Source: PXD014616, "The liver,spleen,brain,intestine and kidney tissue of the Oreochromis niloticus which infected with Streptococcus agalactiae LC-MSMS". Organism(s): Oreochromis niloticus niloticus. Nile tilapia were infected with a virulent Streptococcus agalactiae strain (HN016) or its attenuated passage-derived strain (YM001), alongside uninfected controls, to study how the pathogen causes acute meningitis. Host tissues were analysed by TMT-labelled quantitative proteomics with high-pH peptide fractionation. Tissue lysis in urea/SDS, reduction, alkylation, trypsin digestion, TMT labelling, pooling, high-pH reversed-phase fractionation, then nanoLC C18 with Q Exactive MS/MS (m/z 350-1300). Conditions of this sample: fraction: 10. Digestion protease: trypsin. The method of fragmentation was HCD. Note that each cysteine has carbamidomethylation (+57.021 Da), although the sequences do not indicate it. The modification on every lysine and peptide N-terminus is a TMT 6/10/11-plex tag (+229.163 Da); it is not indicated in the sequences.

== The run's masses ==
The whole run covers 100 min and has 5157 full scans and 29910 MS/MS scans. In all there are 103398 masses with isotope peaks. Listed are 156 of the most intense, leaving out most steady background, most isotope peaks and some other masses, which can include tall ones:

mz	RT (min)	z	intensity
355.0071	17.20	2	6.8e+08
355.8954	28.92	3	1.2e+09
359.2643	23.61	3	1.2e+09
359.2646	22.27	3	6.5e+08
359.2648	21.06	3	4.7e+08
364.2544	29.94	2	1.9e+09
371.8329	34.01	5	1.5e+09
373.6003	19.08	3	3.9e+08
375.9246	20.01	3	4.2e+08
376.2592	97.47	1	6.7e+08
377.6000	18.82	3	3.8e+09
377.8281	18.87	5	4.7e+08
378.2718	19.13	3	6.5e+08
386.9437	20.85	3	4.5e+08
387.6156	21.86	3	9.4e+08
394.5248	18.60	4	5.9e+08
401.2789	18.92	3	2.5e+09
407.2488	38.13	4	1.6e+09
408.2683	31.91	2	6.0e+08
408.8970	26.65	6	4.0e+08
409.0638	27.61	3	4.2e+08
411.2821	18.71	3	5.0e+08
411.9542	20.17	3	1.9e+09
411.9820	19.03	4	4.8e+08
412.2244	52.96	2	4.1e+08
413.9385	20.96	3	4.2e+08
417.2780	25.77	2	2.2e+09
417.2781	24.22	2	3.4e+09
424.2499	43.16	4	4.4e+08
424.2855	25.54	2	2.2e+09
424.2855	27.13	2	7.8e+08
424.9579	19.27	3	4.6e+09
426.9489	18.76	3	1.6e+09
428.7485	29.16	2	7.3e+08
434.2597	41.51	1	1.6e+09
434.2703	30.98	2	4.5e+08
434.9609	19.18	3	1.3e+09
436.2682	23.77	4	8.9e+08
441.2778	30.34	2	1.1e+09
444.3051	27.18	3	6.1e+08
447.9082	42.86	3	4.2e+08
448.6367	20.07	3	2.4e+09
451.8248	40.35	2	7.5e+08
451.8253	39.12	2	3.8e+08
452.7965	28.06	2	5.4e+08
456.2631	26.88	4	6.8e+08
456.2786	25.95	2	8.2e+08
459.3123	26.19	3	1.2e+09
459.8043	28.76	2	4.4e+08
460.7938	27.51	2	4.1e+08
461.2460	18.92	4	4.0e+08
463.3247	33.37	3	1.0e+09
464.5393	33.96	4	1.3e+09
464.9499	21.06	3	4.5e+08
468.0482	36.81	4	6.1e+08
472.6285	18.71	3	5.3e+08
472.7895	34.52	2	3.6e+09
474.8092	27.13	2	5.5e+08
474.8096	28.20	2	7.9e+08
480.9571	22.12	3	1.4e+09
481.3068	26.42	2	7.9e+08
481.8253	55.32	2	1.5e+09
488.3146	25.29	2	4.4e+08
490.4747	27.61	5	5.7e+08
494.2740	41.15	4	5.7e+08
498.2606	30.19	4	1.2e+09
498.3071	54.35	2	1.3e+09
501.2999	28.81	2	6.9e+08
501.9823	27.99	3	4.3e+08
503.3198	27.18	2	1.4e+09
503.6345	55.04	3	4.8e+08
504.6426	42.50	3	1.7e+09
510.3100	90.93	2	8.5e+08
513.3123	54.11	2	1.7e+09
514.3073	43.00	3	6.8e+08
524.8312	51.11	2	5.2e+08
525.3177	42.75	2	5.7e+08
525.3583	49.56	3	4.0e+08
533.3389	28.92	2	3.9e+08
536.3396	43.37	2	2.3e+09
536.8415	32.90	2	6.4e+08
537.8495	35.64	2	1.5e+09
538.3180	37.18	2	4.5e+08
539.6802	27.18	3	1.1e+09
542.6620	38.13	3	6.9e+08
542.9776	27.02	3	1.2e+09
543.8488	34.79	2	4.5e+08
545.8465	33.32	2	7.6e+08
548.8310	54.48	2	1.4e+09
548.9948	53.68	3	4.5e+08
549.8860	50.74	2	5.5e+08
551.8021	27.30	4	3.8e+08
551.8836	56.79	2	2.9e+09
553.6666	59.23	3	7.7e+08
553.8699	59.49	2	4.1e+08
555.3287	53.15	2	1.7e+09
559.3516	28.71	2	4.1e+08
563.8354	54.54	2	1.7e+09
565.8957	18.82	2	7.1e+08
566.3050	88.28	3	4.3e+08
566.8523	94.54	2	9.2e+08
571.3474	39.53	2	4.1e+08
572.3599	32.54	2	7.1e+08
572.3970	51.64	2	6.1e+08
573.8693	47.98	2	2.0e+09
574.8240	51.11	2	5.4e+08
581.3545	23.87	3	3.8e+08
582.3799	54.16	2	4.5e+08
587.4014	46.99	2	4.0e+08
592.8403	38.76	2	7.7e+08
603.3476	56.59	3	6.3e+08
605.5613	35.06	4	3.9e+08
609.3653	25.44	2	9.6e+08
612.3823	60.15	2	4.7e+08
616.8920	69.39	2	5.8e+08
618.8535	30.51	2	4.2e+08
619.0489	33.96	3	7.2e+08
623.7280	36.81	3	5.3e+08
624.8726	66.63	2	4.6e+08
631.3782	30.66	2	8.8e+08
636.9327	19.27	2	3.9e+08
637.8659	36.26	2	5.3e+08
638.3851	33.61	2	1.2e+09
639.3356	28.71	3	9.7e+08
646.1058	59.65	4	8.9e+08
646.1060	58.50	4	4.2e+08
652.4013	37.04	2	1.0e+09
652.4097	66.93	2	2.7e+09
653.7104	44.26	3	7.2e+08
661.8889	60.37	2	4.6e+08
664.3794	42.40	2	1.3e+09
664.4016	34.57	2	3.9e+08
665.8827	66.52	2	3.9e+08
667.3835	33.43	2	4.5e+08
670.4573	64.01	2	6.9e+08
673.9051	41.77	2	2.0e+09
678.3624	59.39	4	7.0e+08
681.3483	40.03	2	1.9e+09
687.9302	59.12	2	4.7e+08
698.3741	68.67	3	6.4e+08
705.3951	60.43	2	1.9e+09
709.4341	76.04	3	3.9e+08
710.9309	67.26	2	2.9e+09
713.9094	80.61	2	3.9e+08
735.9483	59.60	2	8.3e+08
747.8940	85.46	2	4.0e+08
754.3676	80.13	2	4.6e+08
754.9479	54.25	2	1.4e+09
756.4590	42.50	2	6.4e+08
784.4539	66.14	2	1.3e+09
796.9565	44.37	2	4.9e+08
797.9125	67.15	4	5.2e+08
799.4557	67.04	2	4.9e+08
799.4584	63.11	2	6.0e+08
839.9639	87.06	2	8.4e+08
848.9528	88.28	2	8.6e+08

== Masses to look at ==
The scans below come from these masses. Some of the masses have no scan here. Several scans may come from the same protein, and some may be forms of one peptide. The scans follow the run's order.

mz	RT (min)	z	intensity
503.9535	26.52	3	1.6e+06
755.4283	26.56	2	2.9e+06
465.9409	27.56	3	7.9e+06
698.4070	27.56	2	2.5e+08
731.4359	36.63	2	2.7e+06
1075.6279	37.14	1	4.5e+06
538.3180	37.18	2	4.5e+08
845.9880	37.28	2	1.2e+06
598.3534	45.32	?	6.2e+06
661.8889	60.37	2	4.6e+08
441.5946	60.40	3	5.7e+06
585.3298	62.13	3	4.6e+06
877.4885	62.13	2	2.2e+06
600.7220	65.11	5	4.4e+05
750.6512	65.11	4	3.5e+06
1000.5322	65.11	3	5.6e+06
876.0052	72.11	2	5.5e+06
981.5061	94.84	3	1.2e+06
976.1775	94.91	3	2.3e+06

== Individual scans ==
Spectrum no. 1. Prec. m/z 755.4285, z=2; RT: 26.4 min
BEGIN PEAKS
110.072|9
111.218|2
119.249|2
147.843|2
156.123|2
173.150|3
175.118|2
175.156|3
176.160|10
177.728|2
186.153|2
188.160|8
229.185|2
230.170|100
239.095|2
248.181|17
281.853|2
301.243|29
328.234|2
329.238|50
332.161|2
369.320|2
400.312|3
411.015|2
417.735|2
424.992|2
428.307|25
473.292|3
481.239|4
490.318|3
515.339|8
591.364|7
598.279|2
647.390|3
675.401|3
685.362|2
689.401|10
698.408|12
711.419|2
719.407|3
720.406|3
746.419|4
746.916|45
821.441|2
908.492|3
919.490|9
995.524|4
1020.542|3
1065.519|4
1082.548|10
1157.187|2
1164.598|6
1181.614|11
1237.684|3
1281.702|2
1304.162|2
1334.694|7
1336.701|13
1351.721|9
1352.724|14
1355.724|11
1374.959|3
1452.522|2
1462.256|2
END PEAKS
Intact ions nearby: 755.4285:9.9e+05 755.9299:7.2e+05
Likeliest peptide: VVSSSTETKN (near certain)
Explained peaks:
BEGIN PEAKS
110.072|9 <n/a>
111.218|2 <n/a>
119.249|2 <n/a>
147.843|2 <n/a>
156.123|2 <n/a>
173.150|3 <n/a>
175.118|2 <n/a>
175.156|3 <n/a>
176.160|10 <n/a>
177.728|2 <n/a>
186.153|2 <n/a>
188.160|8 <n/a>
229.185|2 <n/a>
230.170|100 <cleaved tag>
239.095|2 <n/a>
248.181|17 <n/a>
281.853|2 <n/a>
301.243|29 <a1>
328.234|2 <n/a>
329.238|50 <b1>
332.161|2 <n/a>
369.320|2 <n/a>
400.312|3 <a2>
411.015|2 <n/a>
417.735|2 <n/a>
424.992|2 <n/a>
428.307|25 <b2>
473.292|3 <y2-NH3>
481.239|4 <n/a>
490.318|3 <y2>
515.339|8 <b3>
591.364|7 <y3>
598.279|2 <n/a>
647.390|3 <n/a>
675.401|3 <n/a>
685.362|2 <n/a>
689.401|10 <b5>
698.408|12 <n/a>
711.419|2 <n/a>
719.407|3 <n/a>
720.406|3 <y4>
746.419|4 <precursor-H2O 2+>
746.916|45 <precursor-NH3 2+>
821.441|2 <n/a>
908.492|3 <y6>
919.490|9 <b7>
995.524|4 <y7>
1020.542|3 <b8>
1065.519|4 <y8-NH3>
1082.548|10 <y8>
1157.187|2 <n/a>
1164.598|6 <y9-NH3>
1181.614|11 <y9>
1237.684|3 <n/a>
1281.702|2 <n/a>
1304.162|2 <n/a>
1334.694|7 <n/a>
1336.701|13 <n/a>
1351.721|9 <n/a>
1352.724|14 <n/a>
1355.724|11 <n/a>
1374.959|3 <n/a>
1452.522|2 <n/a>
1462.256|2 <n/a>
END PEAKS

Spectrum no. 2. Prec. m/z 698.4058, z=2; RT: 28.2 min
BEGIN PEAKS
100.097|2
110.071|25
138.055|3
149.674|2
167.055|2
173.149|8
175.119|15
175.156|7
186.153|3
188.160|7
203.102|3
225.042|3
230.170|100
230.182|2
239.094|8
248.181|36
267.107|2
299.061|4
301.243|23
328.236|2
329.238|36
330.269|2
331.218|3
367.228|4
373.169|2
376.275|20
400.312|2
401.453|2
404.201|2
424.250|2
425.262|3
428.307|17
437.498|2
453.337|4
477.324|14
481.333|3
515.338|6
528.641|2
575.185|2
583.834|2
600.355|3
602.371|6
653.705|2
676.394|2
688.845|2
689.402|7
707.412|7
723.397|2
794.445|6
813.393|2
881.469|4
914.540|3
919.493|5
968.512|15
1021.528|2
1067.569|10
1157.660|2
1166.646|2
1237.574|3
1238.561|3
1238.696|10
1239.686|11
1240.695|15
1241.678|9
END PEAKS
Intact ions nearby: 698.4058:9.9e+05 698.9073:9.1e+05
Against scan 1, this peptide measures about 114.05 Da lighter. Shared peaks include scan 1's b1, b2, b3, b5 and b7. Moved by the same mass: that scan's y2 to 376.275 (y1 here), y3 to 477.324 (y2 here), y6 to 794.445 (y5 here), y7 to 881.469 (y6 here), y8 to 968.512 (y7 here).
Likeliest peptide: VVSSSTETK (near certain)
Explained peaks:
BEGIN PEAKS
100.097|2 <n/a>
110.071|25 <n/a>
138.055|3 <n/a>
149.674|2 <n/a>
167.055|2 <n/a>
173.149|8 <n/a>
175.119|15 <n/a>
175.156|7 <n/a>
186.153|3 <n/a>
188.160|7 <n/a>
203.102|3 <n/a>
225.042|3 <n/a>
230.170|100 <cleaved tag>
230.182|2 <n/a>
239.094|8 <n/a>
248.181|36 <n/a>
267.107|2 <n/a>
299.061|4 <n/a>
301.243|23 <a1>
328.236|2 <n/a>
329.238|36 <b1>
330.269|2 <n/a>
331.218|3 <n/a>
367.228|4 <n/a>
373.169|2 <n/a>
376.275|20 <y1>
400.312|2 <a2>
401.453|2 <n/a>
404.201|2 <n/a>
424.250|2 <n/a>
425.262|3 <n/a>
428.307|17 <b2>
437.498|2 <n/a>
453.337|4 <n/a>
477.324|14 <y2>
481.333|3 <n/a>
515.338|6 <b3>
528.641|2 <n/a>
575.185|2 <n/a>
583.834|2 <n/a>
600.355|3 <n/a>
602.371|6 <b4>
653.705|2 <n/a>
676.394|2 <n/a>
688.845|2 <n/a>
689.402|7 <b5>
707.412|7 <y4>
723.397|2 <n/a>
794.445|6 <y5>
813.393|2 <n/a>
881.469|4 <y6>
914.540|3 <n/a>
919.493|5 <b7>
968.512|15 <y7>
1021.528|2 <n/a>
1067.569|10 <y8>
1157.660|2 <n/a>
1166.646|2 <n/a>
1237.574|3 <n/a>
1238.561|3 <n/a>
1238.696|10 <n/a>
1239.686|11 <n/a>
1240.695|15 <n/a>
1241.678|9 <n/a>
END PEAKS

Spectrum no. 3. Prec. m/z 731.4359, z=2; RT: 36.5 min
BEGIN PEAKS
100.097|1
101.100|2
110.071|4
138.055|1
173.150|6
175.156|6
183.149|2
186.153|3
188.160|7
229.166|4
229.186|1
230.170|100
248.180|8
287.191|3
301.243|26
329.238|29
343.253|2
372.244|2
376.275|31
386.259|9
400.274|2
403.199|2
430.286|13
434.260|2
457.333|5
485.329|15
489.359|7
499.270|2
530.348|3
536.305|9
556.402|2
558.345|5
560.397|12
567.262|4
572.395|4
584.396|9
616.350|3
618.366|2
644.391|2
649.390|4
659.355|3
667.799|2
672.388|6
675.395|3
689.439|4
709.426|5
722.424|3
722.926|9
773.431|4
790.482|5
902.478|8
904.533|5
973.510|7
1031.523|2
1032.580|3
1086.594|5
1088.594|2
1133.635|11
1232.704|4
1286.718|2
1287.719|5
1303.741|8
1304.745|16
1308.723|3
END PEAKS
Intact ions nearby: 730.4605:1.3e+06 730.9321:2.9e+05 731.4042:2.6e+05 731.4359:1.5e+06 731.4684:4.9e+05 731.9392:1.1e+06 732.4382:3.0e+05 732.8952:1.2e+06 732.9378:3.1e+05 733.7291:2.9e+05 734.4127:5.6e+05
Likeliest peptide: VTQNTEALK (near certain)
Explained peaks:
BEGIN PEAKS
100.097|1 <n/a>
101.100|2 <n/a>
110.071|4 <n/a>
138.055|1 <n/a>
173.150|6 <n/a>
175.156|6 <n/a>
183.149|2 <n/a>
186.153|3 <n/a>
188.160|7 <n/a>
229.166|4 <n/a>
229.186|1 <n/a>
230.170|100 <cleaved tag>
248.180|8 <n/a>
287.191|3 <n/a>
301.243|26 <a1>
329.238|29 <b1>
343.253|2 <n/a>
372.244|2 <n/a>
376.275|31 <y1>
386.259|9 <n/a>
400.274|2 <n/a>
403.199|2 <n/a>
430.286|13 <b2>
434.260|2 <n/a>
457.333|5 <n/a>
485.329|15 <n/a>
489.359|7 <y2>
499.270|2 <n/a>
530.348|3 <a3>
536.305|9 <n/a>
556.402|2 <n/a>
558.345|5 <b3>
560.397|12 <y3>
567.262|4 <n/a>
572.395|4 <n/a>
584.396|9 <n/a>
616.350|3 <n/a>
618.366|2 <n/a>
644.391|2 <a4>
649.390|4 <n/a>
659.355|3 <n/a>
667.799|2 <n/a>
672.388|6 <b4>
675.395|3 <n/a>
689.439|4 <y4>
709.426|5 <n/a>
722.424|3 <precursor-H2O 2+>
722.926|9 <precursor-NH3 2+>
773.431|4 <b5>
790.482|5 <y5>
902.478|8 <b6>
904.533|5 <y6>
973.510|7 <b7>
1031.523|2 <n/a>
1032.580|3 <y7>
1086.594|5 <b8>
1088.594|2 <n/a>
1133.635|11 <y8>
1232.704|4 <n/a>
1286.718|2 <n/a>
1287.719|5 <n/a>
1303.741|8 <n/a>
1304.745|16 <n/a>
1308.723|3 <n/a>
END PEAKS

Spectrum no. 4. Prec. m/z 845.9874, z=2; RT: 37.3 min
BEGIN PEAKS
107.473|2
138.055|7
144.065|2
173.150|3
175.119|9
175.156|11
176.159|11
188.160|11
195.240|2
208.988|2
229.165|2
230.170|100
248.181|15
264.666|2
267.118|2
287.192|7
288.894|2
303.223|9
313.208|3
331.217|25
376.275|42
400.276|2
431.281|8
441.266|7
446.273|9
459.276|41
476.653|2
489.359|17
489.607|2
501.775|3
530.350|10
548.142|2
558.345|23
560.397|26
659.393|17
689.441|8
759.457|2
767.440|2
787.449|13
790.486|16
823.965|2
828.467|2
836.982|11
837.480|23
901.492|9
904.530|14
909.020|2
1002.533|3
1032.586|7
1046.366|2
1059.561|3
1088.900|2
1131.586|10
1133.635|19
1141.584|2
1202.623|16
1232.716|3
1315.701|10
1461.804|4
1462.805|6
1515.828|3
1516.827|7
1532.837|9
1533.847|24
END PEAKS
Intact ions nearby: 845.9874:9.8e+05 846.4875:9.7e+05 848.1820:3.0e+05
Relative to scan 3, this peptide measures about 229.10 Da heavier. Recurring here: scan 3's y1, y2, y3, y4, y5, y6, y7 and y8. Shifted by that mass: scan 3's b1 to 558.345 (b3 here), b2 to 659.393 (b4 here), b3 to 787.449 (b5 here), b4 to 901.492 (b6 here), b5 to 1002.533 (b7 here).
Likeliest peptide: TQVTQNTEALK (near certain)
Explained peaks:
BEGIN PEAKS
107.473|2 <n/a>
138.055|7 <n/a>
144.065|2 <n/a>
173.150|3 <n/a>
175.119|9 <n/a>
175.156|11 <n/a>
176.159|11 <n/a>
188.160|11 <n/a>
195.240|2 <n/a>
208.988|2 <n/a>
229.165|2 <n/a>
230.170|100 <cleaved tag>
248.181|15 <n/a>
264.666|2 <n/a>
267.118|2 <n/a>
287.192|7 <n/a>
288.894|2 <n/a>
303.223|9 <a1>
313.208|3 <n/a>
331.217|25 <b1>
376.275|42 <y1>
400.276|2 <n/a>
431.281|8 <a2>
441.266|7 <b2-H2O>
446.273|9 <n/a>
459.276|41 <b2>
476.653|2 <n/a>
489.359|17 <y2>
489.607|2 <n/a>
501.775|3 <n/a>
530.350|10 <a3>
548.142|2 <n/a>
558.345|23 <b3>
560.397|26 <y3>
659.393|17 <b4>
689.441|8 <y4>
759.457|2 <a5>
767.440|2 <n/a>
787.449|13 <b5>
790.486|16 <y5>
823.965|2 <n/a>
828.467|2 <n/a>
836.982|11 <precursor-H2O 2+>
837.480|23 <precursor-NH3 2+>
901.492|9 <b6>
904.530|14 <y6>
909.020|2 <n/a>
1002.533|3 <b7>
1032.586|7 <y7>
1046.366|2 <n/a>
1059.561|3 <n/a>
1088.900|2 <n/a>
1131.586|10 <b8>
1133.635|19 <y8>
1141.584|2 <n/a>
1202.623|16 <b9>
1232.716|3 <n/a>
1315.701|10 <b10>
1461.804|4 <n/a>
1462.805|6 <n/a>
1515.828|3 <n/a>
1516.827|7 <n/a>
1532.837|9 <n/a>
1533.847|24 <n/a>
END PEAKS

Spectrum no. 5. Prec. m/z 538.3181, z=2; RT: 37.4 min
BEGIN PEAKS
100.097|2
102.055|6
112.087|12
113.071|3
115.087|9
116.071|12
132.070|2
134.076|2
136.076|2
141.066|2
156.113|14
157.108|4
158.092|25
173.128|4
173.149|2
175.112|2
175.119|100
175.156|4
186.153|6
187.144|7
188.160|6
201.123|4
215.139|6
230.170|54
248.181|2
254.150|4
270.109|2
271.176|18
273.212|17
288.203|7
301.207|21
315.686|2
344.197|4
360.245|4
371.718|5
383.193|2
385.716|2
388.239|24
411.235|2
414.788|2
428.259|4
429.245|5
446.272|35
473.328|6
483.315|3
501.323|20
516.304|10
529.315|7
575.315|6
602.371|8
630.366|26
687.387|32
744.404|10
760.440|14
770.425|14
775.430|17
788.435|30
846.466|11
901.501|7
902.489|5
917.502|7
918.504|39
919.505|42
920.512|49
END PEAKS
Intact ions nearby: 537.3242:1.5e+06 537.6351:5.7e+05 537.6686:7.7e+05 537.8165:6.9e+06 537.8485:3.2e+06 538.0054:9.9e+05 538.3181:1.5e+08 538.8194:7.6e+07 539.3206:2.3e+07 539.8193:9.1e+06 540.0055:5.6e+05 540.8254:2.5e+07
Likeliest peptide: ASLEGTLR (near certain)
Explained peaks:
BEGIN PEAKS
100.097|2 <n/a>
102.055|6 <E immonium>
112.087|12 <R-NH3 immonium>
113.071|3 <n/a>
115.087|9 <n/a>
116.071|12 <n/a>
132.070|2 <n/a>
134.076|2 <n/a>
136.076|2 <n/a>
141.066|2 <n/a>
156.113|14 <n/a>
157.108|4 <y1-H2O>
158.092|25 <y1-NH3>
173.128|4 <internal SL-CO>
173.149|2 <n/a>
175.112|2 <n/a>
175.119|100 <y1>
175.156|4 <n/a>
186.153|6 <n/a>
187.144|7 <internal TL-CO>
188.160|6 <n/a>
201.123|4 <internal SL>
215.139|6 <internal TL>
230.170|54 <cleaved tag>
248.181|2 <n/a>
254.150|4 <n/a>
270.109|2 <n/a>
271.176|18 <y2-NH3>
273.212|17 <a1>
288.203|7 <y2>
301.207|21 <b1>
315.686|2 <n/a>
344.197|4 <n/a>
360.245|4 <a2>
371.718|5 <n/a>
383.193|2 <n/a>
385.716|2 <n/a>
388.239|24 <b2>
411.235|2 <n/a>
414.788|2 <n/a>
428.259|4 <y4-H2O>
429.245|5 <y4-NH3>
446.272|35 <y4>
473.328|6 <a3>
483.315|3 <b3-H2O>
501.323|20 <b3>
516.304|10 <n/a>
529.315|7 <precursor-H2O 2+>
575.315|6 <y5>
602.371|8 <a4>
630.366|26 <b4>
687.387|32 <b5>
744.404|10 <n/a>
760.440|14 <a6>
770.425|14 <b6-H2O>
775.430|17 <y7>
788.435|30 <b6>
846.466|11 <n/a>
901.501|7 <n/a>
902.489|5 <n/a>
917.502|7 <n/a>
918.504|39 <n/a>
919.505|42 <n/a>
920.512|49 <n/a>
END PEAKS

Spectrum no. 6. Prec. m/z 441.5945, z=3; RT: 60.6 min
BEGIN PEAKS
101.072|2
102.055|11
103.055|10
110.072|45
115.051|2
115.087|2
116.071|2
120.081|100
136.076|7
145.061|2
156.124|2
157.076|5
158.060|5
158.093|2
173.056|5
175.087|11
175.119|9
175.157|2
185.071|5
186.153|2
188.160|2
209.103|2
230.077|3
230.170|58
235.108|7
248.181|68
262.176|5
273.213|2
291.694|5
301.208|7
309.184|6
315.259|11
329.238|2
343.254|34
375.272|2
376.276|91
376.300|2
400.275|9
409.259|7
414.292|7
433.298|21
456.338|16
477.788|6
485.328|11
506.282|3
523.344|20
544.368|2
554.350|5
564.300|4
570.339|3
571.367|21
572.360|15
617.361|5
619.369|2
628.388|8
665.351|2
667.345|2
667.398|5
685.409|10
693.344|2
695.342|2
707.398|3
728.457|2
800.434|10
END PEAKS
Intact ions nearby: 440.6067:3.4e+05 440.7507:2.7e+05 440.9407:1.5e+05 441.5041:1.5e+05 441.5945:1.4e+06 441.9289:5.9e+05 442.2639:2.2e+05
Likeliest peptide: LLDGGDFK (near certain)
Explained peaks:
BEGIN PEAKS
101.072|2 <n/a>
102.055|11 <n/a>
103.055|10 <n/a>
110.072|45 <n/a>
115.051|2 <internal GG>
115.087|2 <n/a>
116.071|2 <n/a>
120.081|100 <F immonium>
136.076|7 <n/a>
145.061|2 <internal DG-CO>
156.124|2 <n/a>
157.076|5 <n/a>
158.060|5 <n/a>
158.093|2 <n/a>
173.056|5 <internal DG>
175.087|11 <n/a>
175.119|9 <n/a>
175.157|2 <n/a>
185.071|5 <n/a>
186.153|2 <n/a>
188.160|2 <n/a>
209.103|2 <n/a>
230.077|3 <internal DGG>
230.170|58 <cleaved tag>
235.108|7 <n/a>
248.181|68 <n/a>
262.176|5 <y2 2+>
273.213|2 <n/a>
291.694|5 <n/a>
301.208|7 <n/a>
309.184|6 <n/a>
315.259|11 <a1>
329.238|2 <n/a>
343.254|34 <b1>
375.272|2 <n/a>
376.276|91 <y1>
376.300|2 <n/a>
400.275|9 <n/a>
409.259|7 <n/a>
414.292|7 <n/a>
433.298|21 <n/a>
456.338|16 <b2>
477.788|6 <n/a>
485.328|11 <n/a>
506.282|3 <n/a>
523.344|20 <y2>
544.368|2 <n/a>
554.350|5 <n/a>
564.300|4 <n/a>
570.339|3 <n/a>
571.367|21 <b3>
572.360|15 <n/a>
617.361|5 <n/a>
619.369|2 <n/a>
628.388|8 <b4>
665.351|2 <n/a>
667.345|2 <n/a>
667.398|5 <b5-H2O>
685.409|10 <b5>
693.344|2 <n/a>
695.342|2 <n/a>
707.398|3 <n/a>
728.457|2 <n/a>
800.434|10 <b6>
END PEAKS

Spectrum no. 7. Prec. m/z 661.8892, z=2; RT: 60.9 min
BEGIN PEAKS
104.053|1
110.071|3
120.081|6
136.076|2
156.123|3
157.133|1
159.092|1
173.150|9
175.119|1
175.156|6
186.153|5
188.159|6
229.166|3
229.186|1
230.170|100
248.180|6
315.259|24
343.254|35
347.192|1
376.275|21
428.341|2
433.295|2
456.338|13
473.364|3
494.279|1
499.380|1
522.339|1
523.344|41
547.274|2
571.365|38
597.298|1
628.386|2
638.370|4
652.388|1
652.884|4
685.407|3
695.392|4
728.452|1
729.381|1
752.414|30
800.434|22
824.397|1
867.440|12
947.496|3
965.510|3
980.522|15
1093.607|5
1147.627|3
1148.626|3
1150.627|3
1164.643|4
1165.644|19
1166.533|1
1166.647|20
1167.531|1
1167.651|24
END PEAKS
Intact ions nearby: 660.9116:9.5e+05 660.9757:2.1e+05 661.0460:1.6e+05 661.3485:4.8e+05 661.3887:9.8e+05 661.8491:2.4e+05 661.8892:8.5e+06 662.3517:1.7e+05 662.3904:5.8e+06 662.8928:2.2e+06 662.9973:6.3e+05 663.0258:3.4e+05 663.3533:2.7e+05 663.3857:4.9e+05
The same neutral mass as scan 6, at another charge and at about the same time. Shared peaks include scan 6's b1, b2, b3, b4, b5, b6, y1 and y2.
Likeliest peptide: LLDGGDFK (near certain)
Explained peaks:
BEGIN PEAKS
104.053|1 <n/a>
110.071|3 <n/a>
120.081|6 <F immonium>
136.076|2 <n/a>
156.123|3 <n/a>
157.133|1 <n/a>
159.092|1 <n/a>
173.150|9 <n/a>
175.119|1 <n/a>
175.156|6 <n/a>
186.153|5 <n/a>
188.159|6 <n/a>
229.166|3 <n/a>
229.186|1 <n/a>
230.170|100 <cleaved tag>
248.180|6 <n/a>
315.259|24 <a1>
343.254|35 <b1>
347.192|1 <n/a>
376.275|21 <y1>
428.341|2 <a2>
433.295|2 <n/a>
456.338|13 <b2>
473.364|3 <n/a>
494.279|1 <n/a>
499.380|1 <n/a>
522.339|1 <n/a>
523.344|41 <y2>
547.274|2 <n/a>
571.365|38 <b3>
597.298|1 <n/a>
628.386|2 <b4>
638.370|4 <y3>
652.388|1 <n/a>
652.884|4 <precursor-H2O 2+>
685.407|3 <b5>
695.392|4 <y4>
728.452|1 <n/a>
729.381|1 <n/a>
752.414|30 <y5>
800.434|22 <b6>
824.397|1 <n/a>
867.440|12 <y6>
947.496|3 <b7>
965.510|3 <n/a>
980.522|15 <y7>
1093.607|5 <n/a>
1147.627|3 <n/a>
1148.626|3 <n/a>
1150.627|3 <n/a>
1164.643|4 <n/a>
1165.644|19 <n/a>
1166.533|1 <n/a>
1166.647|20 <n/a>
1167.531|1 <n/a>
1167.651|24 <n/a>
END PEAKS

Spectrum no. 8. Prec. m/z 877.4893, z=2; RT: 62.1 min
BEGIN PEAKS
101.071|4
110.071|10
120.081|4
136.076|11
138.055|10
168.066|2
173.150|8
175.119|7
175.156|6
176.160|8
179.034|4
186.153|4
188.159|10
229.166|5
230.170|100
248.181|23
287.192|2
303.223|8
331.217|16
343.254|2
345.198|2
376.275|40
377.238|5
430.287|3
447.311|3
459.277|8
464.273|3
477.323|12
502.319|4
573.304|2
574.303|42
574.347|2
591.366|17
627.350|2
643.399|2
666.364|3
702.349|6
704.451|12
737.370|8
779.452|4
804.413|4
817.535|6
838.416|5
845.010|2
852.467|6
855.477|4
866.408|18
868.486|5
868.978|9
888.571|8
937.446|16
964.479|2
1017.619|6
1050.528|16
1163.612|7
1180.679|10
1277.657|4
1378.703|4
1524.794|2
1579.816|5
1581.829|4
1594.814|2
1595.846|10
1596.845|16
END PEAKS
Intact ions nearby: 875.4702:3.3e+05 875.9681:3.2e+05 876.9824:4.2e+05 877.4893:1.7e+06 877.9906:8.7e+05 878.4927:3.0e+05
Likeliest peptide: TQDYEALLNTK (near certain)
Explained peaks:
BEGIN PEAKS
101.071|4 <Q immonium>
110.071|10 <n/a>
120.081|4 <n/a>
136.076|11 <Y immonium>
138.055|10 <n/a>
168.066|2 <n/a>
173.150|8 <n/a>
175.119|7 <n/a>
175.156|6 <n/a>
176.160|8 <n/a>
179.034|4 <n/a>
186.153|4 <n/a>
188.159|10 <n/a>
229.166|5 <n/a>
230.170|100 <cleaved tag>
248.181|23 <n/a>
287.192|2 <n/a>
303.223|8 <a1>
331.217|16 <b1>
343.254|2 <n/a>
345.198|2 <n/a>
376.275|40 <y1>
377.238|5 <n/a>
430.287|3 <n/a>
447.311|3 <n/a>
459.277|8 <b2>
464.273|3 <n/a>
477.323|12 <y2>
502.319|4 <n/a>
573.304|2 <n/a>
574.303|42 <b3>
574.347|2 <n/a>
591.366|17 <y3>
627.350|2 <n/a>
643.399|2 <n/a>
666.364|3 <n/a>
702.349|6 <n/a>
704.451|12 <y4>
737.370|8 <b4>
779.452|4 <n/a>
804.413|4 <n/a>
817.535|6 <y5>
838.416|5 <a5>
845.010|2 <n/a>
852.467|6 <n/a>
855.477|4 <n/a>
866.408|18 <b5>
868.486|5 <precursor-H2O 2+>
868.978|9 <precursor-NH3 2+>
888.571|8 <y6>
937.446|16 <b6>
964.479|2 <n/a>
1017.619|6 <y7>
1050.528|16 <b7>
1163.612|7 <b8>
1180.679|10 <y8>
1277.657|4 <b9>
1378.703|4 <b10>
1524.794|2 <n/a>
1579.816|5 <n/a>
1581.829|4 <n/a>
1594.814|2 <n/a>
1595.846|10 <n/a>
1596.845|16 <n/a>
END PEAKS

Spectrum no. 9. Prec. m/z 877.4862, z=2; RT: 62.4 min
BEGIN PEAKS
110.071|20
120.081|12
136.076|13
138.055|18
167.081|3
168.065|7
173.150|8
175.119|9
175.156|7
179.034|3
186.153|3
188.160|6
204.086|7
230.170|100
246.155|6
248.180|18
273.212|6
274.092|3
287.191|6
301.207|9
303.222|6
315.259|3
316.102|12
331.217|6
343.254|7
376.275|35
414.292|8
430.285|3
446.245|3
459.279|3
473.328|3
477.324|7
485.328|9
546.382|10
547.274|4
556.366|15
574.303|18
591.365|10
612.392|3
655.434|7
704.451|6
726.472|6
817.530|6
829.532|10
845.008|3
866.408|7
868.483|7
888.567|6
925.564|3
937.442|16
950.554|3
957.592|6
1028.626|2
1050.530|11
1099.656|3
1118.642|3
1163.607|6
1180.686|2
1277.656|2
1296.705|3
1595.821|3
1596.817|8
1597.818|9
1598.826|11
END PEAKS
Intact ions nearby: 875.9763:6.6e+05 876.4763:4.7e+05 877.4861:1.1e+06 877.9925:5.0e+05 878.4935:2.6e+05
The same precursor as scan 8 and at about the same time. The peaks in common include that scan's b9, y1, y2, y3, y4, y5, y6 and y8.
Likeliest peptide: TQDYEALLNTK (near certain)
Explained peaks:
BEGIN PEAKS
110.071|20 <n/a>
120.081|12 <n/a>
136.076|13 <Y immonium>
138.055|18 <n/a>
167.081|3 <n/a>
168.065|7 <n/a>
173.150|8 <n/a>
175.119|9 <n/a>
175.156|7 <n/a>
179.034|3 <n/a>
186.153|3 <n/a>
188.160|6 <n/a>
204.086|7 <n/a>
230.170|100 <cleaved tag>
246.155|6 <n/a>
248.180|18 <n/a>
273.212|6 <n/a>
274.092|3 <n/a>
287.191|6 <n/a>
301.207|9 <n/a>
303.222|6 <a1>
315.259|3 <n/a>
316.102|12 <n/a>
331.217|6 <b1>
343.254|7 <n/a>
376.275|35 <y1>
414.292|8 <n/a>
430.285|3 <n/a>
446.245|3 <n/a>
459.279|3 <b2>
473.328|3 <n/a>
477.324|7 <y2>
485.328|9 <n/a>
546.382|10 <n/a>
547.274|4 <n/a>
556.366|15 <n/a>
574.303|18 <b3>
591.365|10 <y3>
612.392|3 <n/a>
655.434|7 <n/a>
704.451|6 <y4>
726.472|6 <n/a>
817.530|6 <y5>
829.532|10 <n/a>
845.008|3 <n/a>
866.408|7 <b5>
868.483|7 <precursor-H2O 2+>
888.567|6 <y6>
925.564|3 <n/a>
937.442|16 <b6>
950.554|3 <n/a>
957.592|6 <n/a>
1028.626|2 <n/a>
1050.530|11 <b7>
1099.656|3 <n/a>
1118.642|3 <n/a>
1163.607|6 <b8>
1180.686|2 <y8>
1277.656|2 <b9>
1296.705|3 <n/a>
1595.821|3 <n/a>
1596.817|8 <n/a>
1597.818|9 <n/a>
1598.826|11 <n/a>
END PEAKS

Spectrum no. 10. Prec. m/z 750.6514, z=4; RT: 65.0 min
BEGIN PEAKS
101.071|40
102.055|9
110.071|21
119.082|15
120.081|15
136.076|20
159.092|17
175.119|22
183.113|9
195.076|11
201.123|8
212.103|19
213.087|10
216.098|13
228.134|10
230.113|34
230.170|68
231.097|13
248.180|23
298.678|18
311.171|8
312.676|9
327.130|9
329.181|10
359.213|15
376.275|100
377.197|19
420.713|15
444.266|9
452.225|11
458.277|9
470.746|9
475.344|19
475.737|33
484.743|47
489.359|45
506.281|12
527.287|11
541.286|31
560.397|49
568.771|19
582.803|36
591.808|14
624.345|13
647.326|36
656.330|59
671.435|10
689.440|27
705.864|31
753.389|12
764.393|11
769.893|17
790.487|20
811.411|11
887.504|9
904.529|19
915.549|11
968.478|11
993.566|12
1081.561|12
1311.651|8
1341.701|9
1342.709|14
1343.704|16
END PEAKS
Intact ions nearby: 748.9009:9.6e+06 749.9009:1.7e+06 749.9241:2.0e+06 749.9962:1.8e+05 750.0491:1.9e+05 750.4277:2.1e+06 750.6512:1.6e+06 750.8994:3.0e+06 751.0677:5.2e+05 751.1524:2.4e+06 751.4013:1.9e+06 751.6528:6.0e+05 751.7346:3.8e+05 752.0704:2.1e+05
Relative to scan 4, this peptide measures about 1308.62 Da heavier. The peaks in common include that scan's y1, y2, y3, y4, y5 and y6.
Likeliest peptide: AWHESQITEVQTQVTQNTEALK (near certain)
Explained peaks:
BEGIN PEAKS
101.071|40 <Q immonium>
102.055|9 <E immonium>
110.071|21 <H immonium>
119.082|15 <n/a>
120.081|15 <n/a>
136.076|20 <n/a>
159.092|17 <W immonium>
175.119|22 <n/a>
183.113|9 <internal VT-H2O>
195.076|11 <n/a>
201.123|8 <internal VT>
212.103|19 <internal QT-H2O>
213.087|10 <internal TE-H2O>
216.098|13 <internal SQ>
228.134|10 <internal VQ>
230.113|34 <internal QT>
230.170|68 <cleaved tag>
231.097|13 <internal TE>
248.180|23 <n/a>
298.678|18 <n/a>
311.171|8 <internal SQI-H2O>
312.676|9 <b3 2+>
327.130|9 <n/a>
329.181|10 <internal SQI>
359.213|15 <n/a>
376.275|100 <y1>
377.197|19 <b4 2+>
420.713|15 <b5 2+>
444.266|9 <n/a>
452.225|11 <n/a>
458.277|9 <n/a>
470.746|9 <n/a>
475.344|19 <n/a>
475.737|33 <b6-H2O 2+>
484.743|47 <b6 2+>
489.359|45 <y2>
506.281|12 <n/a>
527.287|11 <n/a>
541.286|31 <b7 2+>
560.397|49 <y3>
568.771|19 <n/a>
582.803|36 <b8-H2O 2+>
591.808|14 <b8 2+>
624.345|13 <b3>
647.326|36 <b9-H2O 2+>
656.330|59 <b9 2+>
671.435|10 <y4-H2O>
689.440|27 <y4>
705.864|31 <b10 2+>
753.389|12 <b4>
764.393|11 <n/a>
769.893|17 <b11 2+>
790.487|20 <y5>
811.411|11 <b12-H2O 2+>
887.504|9 <y6-NH3>
904.529|19 <y6>
915.549|11 <n/a>
968.478|11 <b6>
993.566|12 <n/a>
1081.561|12 <b7>
1311.651|8 <b9>
1341.701|9 <n/a>
1342.709|14 <n/a>
1343.704|16 <n/a>
END PEAKS

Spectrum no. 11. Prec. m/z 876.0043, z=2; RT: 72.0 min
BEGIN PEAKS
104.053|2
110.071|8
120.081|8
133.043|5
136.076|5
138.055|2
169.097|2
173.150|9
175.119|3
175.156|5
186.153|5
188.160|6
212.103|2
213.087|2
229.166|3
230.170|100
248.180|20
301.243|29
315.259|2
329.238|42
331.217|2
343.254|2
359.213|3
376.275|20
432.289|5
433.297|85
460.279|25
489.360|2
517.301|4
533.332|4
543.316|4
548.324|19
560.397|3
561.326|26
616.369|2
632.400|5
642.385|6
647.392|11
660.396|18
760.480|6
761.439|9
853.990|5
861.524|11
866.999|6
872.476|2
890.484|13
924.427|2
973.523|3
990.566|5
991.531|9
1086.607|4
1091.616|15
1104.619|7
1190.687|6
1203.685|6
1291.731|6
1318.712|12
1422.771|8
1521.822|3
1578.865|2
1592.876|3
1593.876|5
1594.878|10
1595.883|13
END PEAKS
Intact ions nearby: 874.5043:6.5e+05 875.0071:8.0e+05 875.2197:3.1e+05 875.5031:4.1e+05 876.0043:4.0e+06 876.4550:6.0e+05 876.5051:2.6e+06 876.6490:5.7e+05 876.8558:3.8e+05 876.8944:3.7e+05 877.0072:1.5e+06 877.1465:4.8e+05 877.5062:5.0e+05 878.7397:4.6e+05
Likeliest peptide: VMTVTQ[Deamidated]TLVDGK (near certain)
Explained peaks:
BEGIN PEAKS
104.053|2 <M immonium>
110.071|8 <n/a>
120.081|8 <n/a>
133.043|5 <n/a>
136.076|5 <n/a>
138.055|2 <n/a>
169.097|2 <n/a>
173.150|9 <n/a>
175.119|3 <n/a>
175.156|5 <n/a>
186.153|5 <n/a>
188.160|6 <n/a>
212.103|2 <n/a>
213.087|2 <n/a>
229.166|3 <n/a>
230.170|100 <cleaved tag>
248.180|20 <n/a>
301.243|29 <a1>
315.259|2 <n/a>
329.238|42 <b1>
331.217|2 <n/a>
343.254|2 <n/a>
359.213|3 <n/a>
376.275|20 <y1>
432.289|5 <n/a>
433.297|85 <y2>
460.279|25 <b2>
489.360|2 <n/a>
517.301|4 <n/a>
533.332|4 <a3>
543.316|4 <b3-H2O>
548.324|19 <y3>
560.397|3 <n/a>
561.326|26 <b3>
616.369|2 <n/a>
632.400|5 <a4>
642.385|6 <b4-H2O>
647.392|11 <y4>
660.396|18 <b4>
760.480|6 <y5>
761.439|9 <b5>
853.990|5 <n/a>
861.524|11 <y6>
866.999|6 <precursor-H2O 2+>
872.476|2 <b6-H2O>
890.484|13 <b6>
924.427|2 <n/a>
973.523|3 <b7-H2O>
990.566|5 <y7>
991.531|9 <b7>
1086.607|4 <b8-H2O>
1091.616|15 <y8>
1104.619|7 <b8>
1190.687|6 <y9>
1203.685|6 <b9>
1291.731|6 <y10>
1318.712|12 <b10>
1422.771|8 <y11>
1521.822|3 <n/a>
1578.865|2 <n/a>
1592.876|3 <n/a>
1593.876|5 <n/a>
1594.878|10 <n/a>
1595.883|13 <n/a>
END PEAKS

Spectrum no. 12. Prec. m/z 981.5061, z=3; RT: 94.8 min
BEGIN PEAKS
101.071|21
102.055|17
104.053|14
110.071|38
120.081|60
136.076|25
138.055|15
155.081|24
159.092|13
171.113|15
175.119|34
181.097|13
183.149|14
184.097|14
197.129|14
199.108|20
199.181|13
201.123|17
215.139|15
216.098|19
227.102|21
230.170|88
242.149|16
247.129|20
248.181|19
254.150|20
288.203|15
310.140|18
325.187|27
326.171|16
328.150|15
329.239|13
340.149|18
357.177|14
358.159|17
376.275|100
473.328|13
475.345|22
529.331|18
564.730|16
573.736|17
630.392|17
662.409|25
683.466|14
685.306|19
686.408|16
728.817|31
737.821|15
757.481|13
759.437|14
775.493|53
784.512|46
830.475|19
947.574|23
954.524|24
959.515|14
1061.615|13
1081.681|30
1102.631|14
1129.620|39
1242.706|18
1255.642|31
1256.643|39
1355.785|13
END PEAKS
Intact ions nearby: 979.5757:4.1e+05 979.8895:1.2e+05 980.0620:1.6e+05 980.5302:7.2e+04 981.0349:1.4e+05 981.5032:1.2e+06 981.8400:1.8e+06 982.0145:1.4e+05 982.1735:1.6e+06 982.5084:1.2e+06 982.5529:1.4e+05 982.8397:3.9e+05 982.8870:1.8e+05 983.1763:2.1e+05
Likeliest peptide: YNM[Oxidation]EM[Oxidation]ESLNTIILGLEAELTQLR (very likely)
Explained peaks:
BEGIN PEAKS
101.071|21 <Q immonium>
102.055|17 <E immonium>
104.053|14 <M immonium>
110.071|38 <n/a>
120.081|60 <n/a>
136.076|25 <Y immonium>
138.055|15 <n/a>
155.081|24 <n/a>
159.092|13 <n/a>
171.113|15 <n/a>
175.119|34 <y1>
181.097|13 <n/a>
183.149|14 <n/a>
184.097|14 <n/a>
197.129|14 <n/a>
199.108|20 <n/a>
199.181|13 <n/a>
201.123|17 <n/a>
215.139|15 <n/a>
216.098|19 <n/a>
227.102|21 <n/a>
230.170|88 <cleaved tag>
242.149|16 <n/a>
247.129|20 <n/a>
248.181|19 <n/a>
254.150|20 <n/a>
288.203|15 <y2>
310.140|18 <n/a>
325.187|27 <n/a>
326.171|16 <n/a>
328.150|15 <n/a>
329.239|13 <n/a>
340.149|18 <n/a>
357.177|14 <n/a>
358.159|17 <n/a>
376.275|100 <n/a>
473.328|13 <n/a>
475.345|22 <n/a>
529.331|18 <n/a>
564.730|16 <n/a>
573.736|17 <n/a>
630.392|17 <y5>
662.409|25 <n/a>
683.466|14 <n/a>
685.306|19 <n/a>
686.408|16 <n/a>
728.817|31 <n/a>
737.821|15 <n/a>
757.481|13 <n/a>
759.437|14 <y6>
775.493|53 <n/a>
784.512|46 <n/a>
830.475|19 <y7>
947.574|23 <n/a>
954.524|24 <n/a>
959.515|14 <y8>
1061.615|13 <n/a>
1081.681|30 <n/a>
1102.631|14 <n/a>
1129.620|39 <y10>
1242.706|18 <y11>
1255.642|31 <n/a>
1256.643|39 <n/a>
1355.785|13 <y12>
END PEAKS

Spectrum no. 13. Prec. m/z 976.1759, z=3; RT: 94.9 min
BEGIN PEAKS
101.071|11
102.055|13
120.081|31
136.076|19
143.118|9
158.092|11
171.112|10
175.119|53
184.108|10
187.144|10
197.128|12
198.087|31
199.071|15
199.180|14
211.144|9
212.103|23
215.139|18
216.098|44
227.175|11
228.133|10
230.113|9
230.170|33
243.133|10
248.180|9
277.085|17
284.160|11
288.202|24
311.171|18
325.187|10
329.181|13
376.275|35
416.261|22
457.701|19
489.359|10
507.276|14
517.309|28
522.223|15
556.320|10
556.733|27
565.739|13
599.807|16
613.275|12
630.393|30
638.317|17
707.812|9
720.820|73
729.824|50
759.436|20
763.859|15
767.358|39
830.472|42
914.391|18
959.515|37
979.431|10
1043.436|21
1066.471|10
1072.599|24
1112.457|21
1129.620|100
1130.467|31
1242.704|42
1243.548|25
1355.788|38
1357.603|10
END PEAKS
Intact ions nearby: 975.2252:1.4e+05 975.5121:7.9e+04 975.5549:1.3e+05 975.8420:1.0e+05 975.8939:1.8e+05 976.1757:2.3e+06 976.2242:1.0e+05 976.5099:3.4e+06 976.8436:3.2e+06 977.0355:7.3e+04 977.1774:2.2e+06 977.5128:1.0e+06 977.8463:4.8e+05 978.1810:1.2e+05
Relative to scan 12, the neutral mass is about 15.99 Da lighter. The peaks in common include scan 12's y2, y5, y6, y7, y8, y10, y11 and y12.
Likeliest peptide: YNMEM[Oxidation]ESLNTIILGLEAELTQLR (near certain)
Explained peaks:
BEGIN PEAKS
101.071|11 <Q immonium>
102.055|13 <E immonium>
120.081|31 <n/a>
136.076|19 <Y immonium>
143.118|9 <internal LG-CO>
158.092|11 <y1-NH3>
171.112|10 <internal LG>
175.119|53 <y1>
184.108|10 <n/a>
187.144|10 <internal TI-CO>
197.128|12 <internal TI-H2O>
198.087|31 <internal NT-H2O>
199.071|15 <n/a>
199.180|14 <internal II-CO>
211.144|9 <n/a>
212.103|23 <internal TQ-H2O>
215.139|18 <internal TI>
216.098|44 <internal NT>
227.175|11 <internal II>
228.133|10 <internal LN>
230.113|9 <internal TQ>
230.170|33 <cleaved tag>
243.133|10 <internal LE>
248.180|9 <n/a>
277.085|17 <internal EM[Oxidation]>
284.160|11 <n/a>
288.202|24 <y2>
311.171|18 <internal LNT-H2O>
325.187|10 <n/a>
329.181|13 <internal LNT>
376.275|35 <n/a>
416.261|22 <y3>
457.701|19 <n/a>
489.359|10 <n/a>
507.276|14 <b2>
517.309|28 <y4>
522.223|15 <n/a>
556.320|10 <n/a>
556.733|27 <n/a>
565.739|13 <n/a>
599.807|16 <n/a>
613.275|12 <n/a>
630.393|30 <y5>
638.317|17 <b3>
707.812|9 <n/a>
720.820|73 <n/a>
729.824|50 <n/a>
759.436|20 <y6>
763.859|15 <n/a>
767.358|39 <b4>
830.472|42 <y7>
914.391|18 <b5>
959.515|37 <y8>
979.431|10 <n/a>
1043.436|21 <b6>
1066.471|10 <b7-CH4SO>
1072.599|24 <y9>
1112.457|21 <b7-H2O>
1129.620|100 <y10>
1130.467|31 <b7>
1242.704|42 <y11>
1243.548|25 <b8>
1355.788|38 <y12>
1357.603|10 <b9>
END PEAKS

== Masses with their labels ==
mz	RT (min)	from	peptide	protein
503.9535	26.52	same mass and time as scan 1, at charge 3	VVSSSTETKN	krt18a.1 (or a close relative)
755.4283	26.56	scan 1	VVSSSTETKN	krt18a.1 (or a close relative)
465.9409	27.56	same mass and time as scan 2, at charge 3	VVSSSTETK	krt18a.1 (or a close relative)
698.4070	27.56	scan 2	VVSSSTETK	krt18a.1 (or a close relative)
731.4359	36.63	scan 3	VTQNTEALK	krt18a.1 (or a close relative)
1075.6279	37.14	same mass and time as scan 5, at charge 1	ASLEGTLR	krt18a.1 (or a close relative)
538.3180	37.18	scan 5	ASLEGTLR	krt18a.1 (or a close relative)
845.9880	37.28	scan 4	TQVTQNTEALK	krt18a.1 (or a close relative)
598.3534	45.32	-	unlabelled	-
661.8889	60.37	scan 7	LLDGGDFK	krt18a.1 (or a close relative)
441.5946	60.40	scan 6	LLDGGDFK	krt18a.1 (or a close relative)
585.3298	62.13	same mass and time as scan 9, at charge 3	TQDYEALLNTK	krt18a.1 (or a close relative)
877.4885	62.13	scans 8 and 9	TQDYEALLNTK	krt18a.1 (or a close relative)
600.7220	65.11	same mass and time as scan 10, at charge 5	AWHESQITEVQTQVTQNTEALK	krt18a.1 (or a close relative)
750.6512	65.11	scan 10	AWHESQITEVQTQVTQNTEALK	krt18a.1 (or a close relative)
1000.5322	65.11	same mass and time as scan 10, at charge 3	AWHESQITEVQTQVTQNTEALK	krt18a.1 (or a close relative)
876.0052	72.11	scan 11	VMTVTQ[Deamidated]TLVDGK	krt18a.1 (or a close relative)
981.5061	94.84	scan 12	YNM[Oxidation]EM[Oxidation]ESLNTIILGLEAELTQLR	krt18a.1 (or a close relative)
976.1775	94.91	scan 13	YNMEM[Oxidation]ESLNTIILGLEAELTQLR	krt18a.1 (or a close relative)

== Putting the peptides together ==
- Scans 1, 2, 3, 4, 5, 6, 7, 8, 9, 10, 11, 12 and 13: 10 peptides of Keratin 18a, tandem duplicate 1 (krt18a.1, I3JRH6). These scans cover residues 290-311, 339-346, 352-374, 381-391, 404-411 and 429-450 of its 451 residues.